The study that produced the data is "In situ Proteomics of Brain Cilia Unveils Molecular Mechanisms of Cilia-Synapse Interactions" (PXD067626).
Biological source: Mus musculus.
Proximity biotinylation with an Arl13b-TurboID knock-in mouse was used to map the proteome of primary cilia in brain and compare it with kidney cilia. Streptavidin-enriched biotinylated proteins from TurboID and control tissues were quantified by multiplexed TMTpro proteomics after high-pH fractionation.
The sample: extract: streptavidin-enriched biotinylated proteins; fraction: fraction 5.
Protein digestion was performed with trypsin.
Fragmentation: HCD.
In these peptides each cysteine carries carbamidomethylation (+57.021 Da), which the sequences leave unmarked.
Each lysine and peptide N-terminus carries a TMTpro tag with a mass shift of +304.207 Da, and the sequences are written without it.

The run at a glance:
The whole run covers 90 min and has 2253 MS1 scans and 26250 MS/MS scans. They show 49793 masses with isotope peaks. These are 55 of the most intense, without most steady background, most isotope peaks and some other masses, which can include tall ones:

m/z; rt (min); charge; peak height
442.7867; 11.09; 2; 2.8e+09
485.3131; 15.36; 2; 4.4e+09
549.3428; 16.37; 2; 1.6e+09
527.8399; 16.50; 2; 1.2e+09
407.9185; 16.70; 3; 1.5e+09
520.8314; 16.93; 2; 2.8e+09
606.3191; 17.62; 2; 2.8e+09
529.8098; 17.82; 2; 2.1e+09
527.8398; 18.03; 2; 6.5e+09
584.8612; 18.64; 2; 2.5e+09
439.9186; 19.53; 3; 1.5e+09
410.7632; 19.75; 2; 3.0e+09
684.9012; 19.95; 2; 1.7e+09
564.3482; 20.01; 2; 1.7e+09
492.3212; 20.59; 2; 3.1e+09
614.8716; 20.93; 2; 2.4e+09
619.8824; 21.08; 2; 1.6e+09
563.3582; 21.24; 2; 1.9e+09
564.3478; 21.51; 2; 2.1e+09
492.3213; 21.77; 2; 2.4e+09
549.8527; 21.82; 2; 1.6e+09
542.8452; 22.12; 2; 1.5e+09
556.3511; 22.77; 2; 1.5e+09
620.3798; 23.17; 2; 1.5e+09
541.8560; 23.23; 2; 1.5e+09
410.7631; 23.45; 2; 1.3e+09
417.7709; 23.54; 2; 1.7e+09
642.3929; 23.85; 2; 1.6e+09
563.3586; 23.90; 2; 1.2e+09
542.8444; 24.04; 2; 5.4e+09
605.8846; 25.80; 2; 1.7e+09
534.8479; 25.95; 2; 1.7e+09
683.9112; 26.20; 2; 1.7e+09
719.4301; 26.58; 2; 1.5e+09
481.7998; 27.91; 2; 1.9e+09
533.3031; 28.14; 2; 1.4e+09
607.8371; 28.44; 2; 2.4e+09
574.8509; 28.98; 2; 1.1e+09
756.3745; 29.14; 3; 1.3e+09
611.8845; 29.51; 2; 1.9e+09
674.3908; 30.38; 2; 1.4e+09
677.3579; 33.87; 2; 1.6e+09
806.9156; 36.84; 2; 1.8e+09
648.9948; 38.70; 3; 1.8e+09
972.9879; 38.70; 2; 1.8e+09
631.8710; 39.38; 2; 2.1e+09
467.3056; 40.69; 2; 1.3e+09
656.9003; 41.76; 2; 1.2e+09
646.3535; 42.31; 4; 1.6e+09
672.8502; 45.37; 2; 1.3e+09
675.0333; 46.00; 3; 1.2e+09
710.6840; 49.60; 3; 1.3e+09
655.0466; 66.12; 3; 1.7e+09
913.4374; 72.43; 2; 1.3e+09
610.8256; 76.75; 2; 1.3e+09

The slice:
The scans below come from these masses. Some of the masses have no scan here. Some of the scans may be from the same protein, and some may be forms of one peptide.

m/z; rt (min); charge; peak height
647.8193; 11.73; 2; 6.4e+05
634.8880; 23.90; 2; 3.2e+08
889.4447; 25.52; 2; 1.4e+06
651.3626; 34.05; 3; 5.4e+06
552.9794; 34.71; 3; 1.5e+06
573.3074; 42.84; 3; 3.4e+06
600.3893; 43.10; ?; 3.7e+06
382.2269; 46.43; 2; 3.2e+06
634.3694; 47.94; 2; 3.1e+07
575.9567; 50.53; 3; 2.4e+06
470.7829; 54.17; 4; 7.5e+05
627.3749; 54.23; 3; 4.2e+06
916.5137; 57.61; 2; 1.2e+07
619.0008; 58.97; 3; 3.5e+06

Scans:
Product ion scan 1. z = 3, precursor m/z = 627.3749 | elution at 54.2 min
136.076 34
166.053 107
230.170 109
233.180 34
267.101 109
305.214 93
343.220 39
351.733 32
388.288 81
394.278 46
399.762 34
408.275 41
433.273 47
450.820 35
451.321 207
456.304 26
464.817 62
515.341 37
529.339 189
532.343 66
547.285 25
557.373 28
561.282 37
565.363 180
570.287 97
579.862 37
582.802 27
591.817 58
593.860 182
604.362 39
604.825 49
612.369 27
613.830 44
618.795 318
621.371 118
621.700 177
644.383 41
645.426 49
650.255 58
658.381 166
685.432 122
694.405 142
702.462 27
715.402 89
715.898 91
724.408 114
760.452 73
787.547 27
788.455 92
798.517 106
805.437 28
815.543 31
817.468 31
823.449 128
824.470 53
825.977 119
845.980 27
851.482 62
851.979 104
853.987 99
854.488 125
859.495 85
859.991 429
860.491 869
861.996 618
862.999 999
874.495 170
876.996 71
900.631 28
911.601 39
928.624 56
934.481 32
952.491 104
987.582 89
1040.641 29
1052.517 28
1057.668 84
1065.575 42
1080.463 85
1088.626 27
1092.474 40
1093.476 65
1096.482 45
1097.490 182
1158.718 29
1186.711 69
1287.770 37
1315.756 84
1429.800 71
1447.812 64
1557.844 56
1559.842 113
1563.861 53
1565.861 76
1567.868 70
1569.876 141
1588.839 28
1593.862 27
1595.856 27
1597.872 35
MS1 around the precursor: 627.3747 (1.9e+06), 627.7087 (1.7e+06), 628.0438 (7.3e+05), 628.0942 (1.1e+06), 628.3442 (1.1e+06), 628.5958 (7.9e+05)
Fragment ions: 451.321: y1, 565.363: y2, 694.405: y3, 823.449: y4, 952.491: y5, 1065.575: y6, 702.462: b3, 351.733: b3++, 815.543: b4, 408.275: b4++, 928.624: b5, 464.817: b5++, 1057.668: b6, 529.339: b6++, 1186.711: b7, 593.860: b7++, 1315.756: b8, 658.381: b8++, 1429.800: b9, 715.402: b9++, 805.437: y4-H2O, 934.481: y5-H2O, 557.373: b2-NH3, 685.432: b3-NH3, 343.220: b3-NH3++, 798.517: b4-NH3, 399.762: b4-NH3++, 911.601: b5-NH3, 456.304: b5-NH3++, 1040.641: b6-NH3, 787.547: a4, 900.631: a5, 1158.718: a7, 621.371: prec-H2O+++, 621.700: prec-NH3+++, 305.214: tag ion, 715.898: b9++ 13C
Peptide: RLQLLEEENK - 99%
Protein: Mitochondrial fission factor (Mff, Q6PCP5)

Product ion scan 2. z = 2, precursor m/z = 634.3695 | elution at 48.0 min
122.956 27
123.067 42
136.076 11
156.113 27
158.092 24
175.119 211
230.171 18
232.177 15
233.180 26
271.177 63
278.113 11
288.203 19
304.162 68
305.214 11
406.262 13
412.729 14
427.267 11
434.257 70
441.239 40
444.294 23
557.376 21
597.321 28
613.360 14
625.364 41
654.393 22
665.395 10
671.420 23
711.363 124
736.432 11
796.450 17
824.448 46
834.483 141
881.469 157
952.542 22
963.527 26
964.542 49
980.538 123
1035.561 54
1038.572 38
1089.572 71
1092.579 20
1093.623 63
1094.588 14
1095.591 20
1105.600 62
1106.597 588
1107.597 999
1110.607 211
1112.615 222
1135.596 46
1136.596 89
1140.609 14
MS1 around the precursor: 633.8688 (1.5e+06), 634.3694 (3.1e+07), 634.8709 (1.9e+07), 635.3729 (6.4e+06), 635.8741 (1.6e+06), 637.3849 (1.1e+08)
Fragment ions: 175.119: y1, 288.203: y2, 444.294: y4, 557.376: y5, 671.420: y6, 834.483: y7, 434.257: b1, 597.321: b2, 711.363: b3, 824.448: b4, 881.469: b5, 980.538: b6, 1093.623: b7, 158.092: y1-NH3, 271.177: y2-NH3, 427.267: y4-NH3, 654.393: y6-NH3, 406.262: a1, 796.450: a4, 952.542: a6, 625.364: prec-H2O++, 136.076: immonium Y, 305.214: tag ion
Peptide: EYNIGVLR - 99%
Protein: Ubiquitin carboxyl-terminal hydrolase 9X (Usp9x, P70398)

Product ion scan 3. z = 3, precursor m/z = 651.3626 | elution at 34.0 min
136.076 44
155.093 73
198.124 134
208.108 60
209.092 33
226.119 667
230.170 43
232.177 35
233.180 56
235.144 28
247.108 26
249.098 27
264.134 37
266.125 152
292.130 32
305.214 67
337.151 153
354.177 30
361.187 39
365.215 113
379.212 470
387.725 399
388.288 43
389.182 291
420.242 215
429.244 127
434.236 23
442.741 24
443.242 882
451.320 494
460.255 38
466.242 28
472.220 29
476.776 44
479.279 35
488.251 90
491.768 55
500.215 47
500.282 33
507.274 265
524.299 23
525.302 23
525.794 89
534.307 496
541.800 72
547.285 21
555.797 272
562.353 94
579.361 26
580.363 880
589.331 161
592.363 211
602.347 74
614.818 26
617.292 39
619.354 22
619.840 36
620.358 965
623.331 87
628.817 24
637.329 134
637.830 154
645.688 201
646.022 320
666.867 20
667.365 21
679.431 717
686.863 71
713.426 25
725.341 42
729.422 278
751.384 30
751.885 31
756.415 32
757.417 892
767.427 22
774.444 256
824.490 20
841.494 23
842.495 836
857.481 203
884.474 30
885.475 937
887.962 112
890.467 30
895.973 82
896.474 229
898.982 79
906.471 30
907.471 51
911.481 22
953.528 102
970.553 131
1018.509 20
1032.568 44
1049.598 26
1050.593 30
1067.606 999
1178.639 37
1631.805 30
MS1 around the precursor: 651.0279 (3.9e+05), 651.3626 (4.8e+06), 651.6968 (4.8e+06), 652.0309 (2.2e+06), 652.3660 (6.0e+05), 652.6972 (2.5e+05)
Fragment ions: 451.320: y1, 580.363: y2, 679.431: y3, 842.495: y4, 970.553: y5, 1067.606: y6, 534.307: y6++, 666.867: y8++, 420.242: b1, 507.274: b2, 620.358: b3, 757.417: b4, 379.212: b4++, 885.475: b5, 443.242: b5++, 491.768: b6++, 555.797: b7++, 637.329: b8++, 686.863: b9++, 751.384: b10++, 562.353: y2-H2O, 824.490: y4-H2O, 953.528: y5-NH3, 476.776: y5-H2O++, 1049.598: y6-H2O, 525.302: y6-H2O++, 525.794: y6-NH3++, 1178.639: y7-NH3, 589.331: y7-H2O++, 602.347: b3-H2O, 434.236: b5-H2O++, 547.285: b7-NH3++, 628.817: b8-NH3++, 479.279: a2, 592.363: a3, 729.422: a4, 857.481: a5, 645.688: prec-NH3+++, 198.124: int QP-CO, 226.119: int QP, 264.134: int QY-CO, 266.125: int HQ, 292.130: int QY, 354.177: int QPQ, 389.182: int PQY, 466.242: int SLHQ, 488.251: int PQYV, 617.292: int PQYVE, 136.076: immonium Y, 305.214: tag ion, 637.830: b8++ 13C, 646.022: prec-NH3+++ 13C, 667.365: y8++ 13C, 751.885: b10++ 13C, 1050.593: y6-H2O 13C
Peptide: DSLHQPQYVEK - 99%
Protein: Ubiquitin carboxyl-terminal hydrolase 9X (Usp9x, P70398) (or a close relative)

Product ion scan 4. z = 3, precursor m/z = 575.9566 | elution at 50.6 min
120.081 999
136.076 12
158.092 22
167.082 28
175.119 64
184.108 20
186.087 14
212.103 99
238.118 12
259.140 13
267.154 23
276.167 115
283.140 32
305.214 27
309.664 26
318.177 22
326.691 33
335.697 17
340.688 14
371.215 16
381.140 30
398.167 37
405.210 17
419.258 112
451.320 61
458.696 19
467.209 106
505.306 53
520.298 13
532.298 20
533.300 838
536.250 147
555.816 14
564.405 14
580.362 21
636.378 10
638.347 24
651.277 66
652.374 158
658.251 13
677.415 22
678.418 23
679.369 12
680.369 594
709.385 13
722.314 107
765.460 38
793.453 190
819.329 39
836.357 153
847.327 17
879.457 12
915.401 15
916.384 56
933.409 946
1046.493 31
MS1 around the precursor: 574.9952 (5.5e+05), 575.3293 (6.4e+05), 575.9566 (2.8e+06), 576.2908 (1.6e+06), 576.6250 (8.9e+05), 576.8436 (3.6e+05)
Fragment ions: 175.119: y1, 276.167: y2, 405.210: y3, 536.250: y4, 651.277: y5, 722.314: y6, 836.357: y7, 933.409: y8, 467.209: y8++, 1046.493: y9, 419.258: b1, 533.300: b2, 680.369: b3, 793.453: b4, 158.092: y1-NH3, 259.140: y2-NH3, 819.329: y7-NH3, 915.401: y8-H2O, 916.384: y8-NH3, 458.696: y8-NH3++, 505.306: a2, 652.374: a3, 765.460: a4, 184.108: int PN-CO, 186.087: int NA, 212.103: int PN, 283.140: int PNA, 398.167: int PNAD, 658.251: int PNADME, 120.081: immonium F, 305.214: tag ion
Peptide: NNFLPNADMETR - 99%
Protein: Ubiquitin carboxyl-terminal hydrolase 9X (Usp9x, P70398)

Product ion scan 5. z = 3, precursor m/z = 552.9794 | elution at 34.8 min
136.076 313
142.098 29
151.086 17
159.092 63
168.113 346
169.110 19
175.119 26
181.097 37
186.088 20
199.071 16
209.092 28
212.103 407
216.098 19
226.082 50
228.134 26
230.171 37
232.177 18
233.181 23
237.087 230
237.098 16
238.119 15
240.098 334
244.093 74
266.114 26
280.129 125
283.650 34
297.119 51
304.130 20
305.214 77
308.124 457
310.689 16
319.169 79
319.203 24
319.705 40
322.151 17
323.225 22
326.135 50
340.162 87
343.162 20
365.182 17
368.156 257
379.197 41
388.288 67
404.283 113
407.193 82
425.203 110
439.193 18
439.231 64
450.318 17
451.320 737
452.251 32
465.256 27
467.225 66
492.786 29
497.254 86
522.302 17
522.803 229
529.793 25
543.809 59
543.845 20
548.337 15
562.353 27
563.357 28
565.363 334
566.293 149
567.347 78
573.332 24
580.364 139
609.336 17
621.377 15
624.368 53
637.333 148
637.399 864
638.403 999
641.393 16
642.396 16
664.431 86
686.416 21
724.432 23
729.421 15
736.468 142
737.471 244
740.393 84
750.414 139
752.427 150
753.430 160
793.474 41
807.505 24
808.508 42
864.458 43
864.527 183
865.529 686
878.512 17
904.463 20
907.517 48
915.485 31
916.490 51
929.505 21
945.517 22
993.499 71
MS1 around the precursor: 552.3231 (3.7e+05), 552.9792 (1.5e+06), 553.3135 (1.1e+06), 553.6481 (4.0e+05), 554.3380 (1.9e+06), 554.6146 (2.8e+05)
Fragment ions: 451.320: y1, 565.363: y2, 664.431: y3, 793.474: y4, 907.517: y5, 452.251: b1, 566.293: b2, 637.333: b3, 750.414: b4, 864.458: b5, 993.499: b6, 548.337: y2-NH3, 573.332: b3-CH4SO, 686.416: b4-CH4SO, 929.505: b6-CH4SO, 609.336: a3, 305.214: tag ion
Peptide: M[Oxidation]NALNEVNK - 99%
Protein: Ubiquitin carboxyl-terminal hydrolase 9X (Usp9x, P70398)

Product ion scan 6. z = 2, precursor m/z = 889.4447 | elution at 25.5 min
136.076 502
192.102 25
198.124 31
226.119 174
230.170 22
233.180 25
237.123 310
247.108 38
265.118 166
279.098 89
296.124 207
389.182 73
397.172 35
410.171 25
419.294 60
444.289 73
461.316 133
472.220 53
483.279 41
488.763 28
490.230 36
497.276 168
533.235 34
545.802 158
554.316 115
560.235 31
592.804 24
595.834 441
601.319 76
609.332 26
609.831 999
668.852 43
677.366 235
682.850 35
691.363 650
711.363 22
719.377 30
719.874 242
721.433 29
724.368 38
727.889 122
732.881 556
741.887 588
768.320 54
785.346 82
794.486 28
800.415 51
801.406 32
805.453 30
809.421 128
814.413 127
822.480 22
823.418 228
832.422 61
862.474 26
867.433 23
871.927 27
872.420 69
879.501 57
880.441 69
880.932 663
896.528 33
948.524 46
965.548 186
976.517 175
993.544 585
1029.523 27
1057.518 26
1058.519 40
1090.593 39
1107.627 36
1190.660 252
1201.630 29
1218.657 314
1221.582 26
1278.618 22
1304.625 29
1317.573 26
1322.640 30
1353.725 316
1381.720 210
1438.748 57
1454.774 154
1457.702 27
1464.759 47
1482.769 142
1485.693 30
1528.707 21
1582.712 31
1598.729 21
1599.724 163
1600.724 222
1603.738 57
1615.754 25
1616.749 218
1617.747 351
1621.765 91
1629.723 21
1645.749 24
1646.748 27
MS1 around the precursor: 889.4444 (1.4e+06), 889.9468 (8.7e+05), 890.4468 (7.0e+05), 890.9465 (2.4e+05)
Fragment ions: 296.124: y2, 397.172: y3, 560.235: y4, 785.346: y6, 1317.573: y11, 461.316: b1, 721.433: b3, 822.480: b4, 879.501: b5, 993.544: b6, 497.276: b6++, 1090.593: b7, 545.802: b7++, 1218.657: b8, 609.831: b8++, 1381.720: b9, 691.363: b9++, 1482.769: b10, 741.887: b10++, 823.418: b11++, 279.098: y2-NH3, 768.320: y6-NH3, 805.453: b4-NH3, 862.474: b5-NH3, 976.517: b6-NH3, 488.763: b6-NH3++, 1201.630: b8-NH3, 601.319: b8-NH3++, 682.850: b9-NH3++, 1464.759: b10-H2O, 732.881: b10-H2O++, 814.413: b11-H2O++, 794.486: a4, 965.548: a6, 1190.660: a8, 1353.725: a9, 1454.774: a10, 880.441: prec-H2O++, 880.932: prec-NH3++, 198.124: int PQ-CO, 226.119: int PQ, 237.123: int YT-CO, 247.108: int YT-H2O, 265.118: int YT, 389.182: int PQY, 490.230: int PQYT, 533.235: int PYTGN, 136.076: immonium Y
Peptide: RPYTGNPQYTYN - 99%
Protein: Ubiquitin carboxyl-terminal hydrolase 9X (Usp9x, P70398)

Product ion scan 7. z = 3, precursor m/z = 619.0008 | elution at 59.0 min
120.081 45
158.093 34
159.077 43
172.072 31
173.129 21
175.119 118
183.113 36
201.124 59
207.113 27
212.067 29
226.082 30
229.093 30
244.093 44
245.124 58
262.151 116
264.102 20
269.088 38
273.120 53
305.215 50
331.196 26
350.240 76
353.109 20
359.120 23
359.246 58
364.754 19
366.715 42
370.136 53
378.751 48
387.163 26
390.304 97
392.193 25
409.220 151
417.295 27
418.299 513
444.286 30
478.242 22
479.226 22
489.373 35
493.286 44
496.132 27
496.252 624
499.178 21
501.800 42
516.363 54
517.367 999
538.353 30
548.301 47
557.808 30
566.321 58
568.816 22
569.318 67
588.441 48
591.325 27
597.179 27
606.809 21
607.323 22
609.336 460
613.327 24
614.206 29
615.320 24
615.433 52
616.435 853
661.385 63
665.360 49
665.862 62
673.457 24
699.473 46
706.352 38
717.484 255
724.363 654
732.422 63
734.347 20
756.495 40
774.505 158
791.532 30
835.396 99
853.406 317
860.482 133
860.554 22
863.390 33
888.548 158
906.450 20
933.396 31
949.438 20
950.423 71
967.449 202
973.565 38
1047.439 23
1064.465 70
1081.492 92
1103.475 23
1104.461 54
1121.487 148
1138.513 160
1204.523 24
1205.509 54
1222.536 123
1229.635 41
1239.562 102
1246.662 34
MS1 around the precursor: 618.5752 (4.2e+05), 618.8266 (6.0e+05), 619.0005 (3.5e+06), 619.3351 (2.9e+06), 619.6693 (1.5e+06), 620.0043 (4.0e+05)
Fragment ions: 175.119: y1, 262.151: y2, 409.220: y3, 496.252: y4, 609.336: y5, 724.363: y6, 853.406: y7, 967.449: y8, 1081.492: y9, 1138.513: y10, 1239.562: y11, 418.299: b1, 517.367: b2, 616.435: b3, 717.484: b4, 774.505: b5, 888.548: b6, 1246.662: b9, 158.093: y1-NH3, 245.124: y2-NH3, 392.193: y3-NH3, 478.242: y4-H2O, 479.226: y4-NH3, 591.325: y5-H2O, 706.352: y6-H2O, 835.396: y7-H2O, 949.438: y8-H2O, 950.423: y8-NH3, 1064.465: y9-NH3, 1121.487: y10-NH3, 1222.536: y11-NH3, 699.473: b4-H2O, 756.495: b5-H2O, 1229.635: b9-NH3, 390.304: a1, 489.373: a2, 588.441: a3, 860.554: a6, 613.327: prec-NH3+++, 159.077: int TG, 172.072: int GN, 173.129: int VT-CO, 183.113: int VT-H2O, 201.124: int VT, 226.082: int NE-H2O, 229.093: int NN, 244.093: int NE, 273.120: int TGN, 359.120: int NED, 387.163: int TGNN, 120.081: immonium F, 305.215: tag ion
Peptide: IVVTGNNEDISFSR - 99%
Protein: Mitochondrial fission factor (Mff, Q6PCP5)

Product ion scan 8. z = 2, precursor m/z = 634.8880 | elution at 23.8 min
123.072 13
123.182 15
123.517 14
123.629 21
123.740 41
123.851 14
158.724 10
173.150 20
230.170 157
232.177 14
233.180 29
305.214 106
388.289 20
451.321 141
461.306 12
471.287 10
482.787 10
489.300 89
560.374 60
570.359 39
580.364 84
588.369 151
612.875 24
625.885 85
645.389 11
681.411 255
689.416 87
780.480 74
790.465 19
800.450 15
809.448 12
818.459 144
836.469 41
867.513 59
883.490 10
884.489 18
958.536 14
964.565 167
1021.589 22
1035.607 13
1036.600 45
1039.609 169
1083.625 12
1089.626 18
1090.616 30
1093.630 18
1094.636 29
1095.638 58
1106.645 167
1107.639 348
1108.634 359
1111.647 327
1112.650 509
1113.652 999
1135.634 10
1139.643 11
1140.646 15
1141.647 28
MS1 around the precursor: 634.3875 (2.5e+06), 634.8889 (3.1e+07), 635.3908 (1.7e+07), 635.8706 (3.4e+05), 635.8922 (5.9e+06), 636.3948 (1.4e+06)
Fragment ions: no assignments
Peptide: no peptide assigned

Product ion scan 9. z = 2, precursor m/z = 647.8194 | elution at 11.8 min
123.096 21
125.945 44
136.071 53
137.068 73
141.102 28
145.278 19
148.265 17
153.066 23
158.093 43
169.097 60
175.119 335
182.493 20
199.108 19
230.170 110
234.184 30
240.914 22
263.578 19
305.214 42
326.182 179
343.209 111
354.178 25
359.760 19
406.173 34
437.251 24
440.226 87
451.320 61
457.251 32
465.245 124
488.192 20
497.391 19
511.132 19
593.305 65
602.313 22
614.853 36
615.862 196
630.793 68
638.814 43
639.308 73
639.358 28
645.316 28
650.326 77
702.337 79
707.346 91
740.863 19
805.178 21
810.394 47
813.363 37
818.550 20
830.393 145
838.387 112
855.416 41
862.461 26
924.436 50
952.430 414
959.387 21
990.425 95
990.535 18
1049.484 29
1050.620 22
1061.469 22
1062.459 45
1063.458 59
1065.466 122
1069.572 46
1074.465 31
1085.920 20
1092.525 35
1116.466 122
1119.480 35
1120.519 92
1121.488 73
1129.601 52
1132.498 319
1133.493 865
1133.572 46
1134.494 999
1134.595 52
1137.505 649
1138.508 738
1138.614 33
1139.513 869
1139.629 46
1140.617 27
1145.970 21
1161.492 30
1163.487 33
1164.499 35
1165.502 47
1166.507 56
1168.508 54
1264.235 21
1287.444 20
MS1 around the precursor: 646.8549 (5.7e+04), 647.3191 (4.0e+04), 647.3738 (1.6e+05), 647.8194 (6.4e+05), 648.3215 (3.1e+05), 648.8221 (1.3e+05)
Fragment ions: 175.119: y1, 343.209: y3, 457.251: y4, 645.316: y6, 702.337: y7, 830.393: y8, 465.245: b1, 593.305: b2, 650.326: b3, 707.346: b4, 838.387: b5, 952.430: b6, 1049.484: b7, 1120.519: b8, 158.093: y1-NH3, 326.182: y3-NH3, 440.226: y4-NH3, 813.363: y8-NH3, 437.251: a1, 810.394: a5, 924.436: a6, 1092.525: a8, 638.814: prec-H2O++, 639.308: prec-NH3++, 305.214: tag ion
Peptide: CQGGMNPAR - 99%
Protein: Sortilin (Sort1, Q6PHU5)

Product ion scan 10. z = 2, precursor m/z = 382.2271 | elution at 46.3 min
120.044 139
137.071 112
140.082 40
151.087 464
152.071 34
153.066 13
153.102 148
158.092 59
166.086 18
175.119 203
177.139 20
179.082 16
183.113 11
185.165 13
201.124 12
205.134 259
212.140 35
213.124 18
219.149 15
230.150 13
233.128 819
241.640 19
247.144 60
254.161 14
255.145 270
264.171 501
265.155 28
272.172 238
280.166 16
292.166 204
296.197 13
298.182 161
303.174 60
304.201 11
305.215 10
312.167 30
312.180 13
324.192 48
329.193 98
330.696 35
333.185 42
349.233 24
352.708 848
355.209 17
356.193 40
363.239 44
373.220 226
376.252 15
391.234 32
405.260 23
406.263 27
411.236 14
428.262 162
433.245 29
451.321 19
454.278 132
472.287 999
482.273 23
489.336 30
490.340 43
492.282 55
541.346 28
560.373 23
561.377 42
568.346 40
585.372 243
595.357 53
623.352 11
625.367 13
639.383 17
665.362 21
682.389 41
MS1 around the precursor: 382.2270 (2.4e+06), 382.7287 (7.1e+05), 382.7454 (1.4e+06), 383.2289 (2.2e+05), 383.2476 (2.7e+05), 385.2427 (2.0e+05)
Fragment ions: no assignments
Peptide: no confident match

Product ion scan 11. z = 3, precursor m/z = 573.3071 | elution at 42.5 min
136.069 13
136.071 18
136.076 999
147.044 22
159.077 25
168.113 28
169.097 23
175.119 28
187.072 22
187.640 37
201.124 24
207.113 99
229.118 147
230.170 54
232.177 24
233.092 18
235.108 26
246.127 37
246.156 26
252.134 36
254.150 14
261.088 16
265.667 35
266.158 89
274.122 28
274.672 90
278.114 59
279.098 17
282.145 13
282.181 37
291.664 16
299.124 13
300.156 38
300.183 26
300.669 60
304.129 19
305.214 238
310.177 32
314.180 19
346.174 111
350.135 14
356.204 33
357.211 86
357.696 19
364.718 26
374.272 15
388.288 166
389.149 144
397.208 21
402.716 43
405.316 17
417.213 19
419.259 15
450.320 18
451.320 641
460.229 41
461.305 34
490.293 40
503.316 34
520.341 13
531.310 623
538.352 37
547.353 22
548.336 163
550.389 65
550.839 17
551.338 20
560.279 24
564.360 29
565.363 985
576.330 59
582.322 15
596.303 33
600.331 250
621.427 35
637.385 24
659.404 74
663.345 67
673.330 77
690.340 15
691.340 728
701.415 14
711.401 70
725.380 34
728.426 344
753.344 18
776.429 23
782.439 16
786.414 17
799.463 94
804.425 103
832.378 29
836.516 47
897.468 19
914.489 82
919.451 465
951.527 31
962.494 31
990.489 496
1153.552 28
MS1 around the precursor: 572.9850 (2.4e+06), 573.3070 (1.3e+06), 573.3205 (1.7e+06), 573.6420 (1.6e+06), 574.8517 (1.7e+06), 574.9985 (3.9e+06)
Fragment ions: 451.320: y1, 565.363: y2, 728.426: y3, 364.718: y3++, 799.463: y4, 914.489: y5, 531.310: b2, 691.340: b3, 804.425: b4, 919.451: b5, 990.489: b6, 1153.552: b7, 547.353: y2-H2O, 548.336: y2-NH3, 274.672: y2-NH3++, 711.401: y3-NH3, 356.204: y3-NH3++, 782.439: y4-NH3, 897.468: y5-NH3, 673.330: b3-H2O, 786.414: b4-H2O, 374.272: a1, 503.316: a2, 663.345: a3, 776.429: a4, 962.494: a6, 159.077: int DA-CO, 187.072: int DA, 201.124: int LD-CO, 207.113: int AY-CO, 229.118: int LD, 235.108: int AY, 246.127: int CL-CO, 274.122: int CL, 278.114: int YN, 300.156: int LDA, 350.135: int DAY, 389.149: int CLD, 136.076: immonium Y, 305.214: tag ion
Peptide: PECLDAYNK - 99%
Protein: Protein NipSnap homolog 2 (Nipsnap2, O55126)

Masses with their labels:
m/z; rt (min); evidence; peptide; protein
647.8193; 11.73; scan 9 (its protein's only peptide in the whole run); CQGGMNPAR; Sort1 (rests on one peptide)
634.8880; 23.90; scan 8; unknown; -
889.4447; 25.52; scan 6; RPYTGNPQYTYN; Usp9x
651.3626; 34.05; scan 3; DSLHQPQYVEK; Usp9x (or a close relative)
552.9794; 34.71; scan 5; M[Oxidation]NALNEVNK; Usp9x
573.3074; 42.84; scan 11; PECLDAYNK; Nipsnap2
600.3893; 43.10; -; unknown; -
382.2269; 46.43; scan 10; unknown; -
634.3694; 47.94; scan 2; EYNIGVLR; Usp9x
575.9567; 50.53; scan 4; NNFLPNADMETR; Usp9x
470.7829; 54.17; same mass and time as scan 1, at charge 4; RLQLLEEENK; Mff
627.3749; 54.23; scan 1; RLQLLEEENK; Mff
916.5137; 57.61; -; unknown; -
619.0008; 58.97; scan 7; IVVTGNNEDISFSR; Mff

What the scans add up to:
- Scans 1 and 7: 2 peptides of Mitochondrial fission factor (Mff, Q6PCP5). These scans cover residues 57-70 and 255-264 of its 291 residues.
- Scans 2, 3, 4, 5 and 6: 5 peptides of Ubiquitin carboxyl-terminal hydrolase 9X (Usp9x, P70398). These scans cover residues 352-360, 402-412, 1133-1144, 1638-1645 and 2429-2440 of its 2559 residues. 1 of the peptides could also come from a close relative.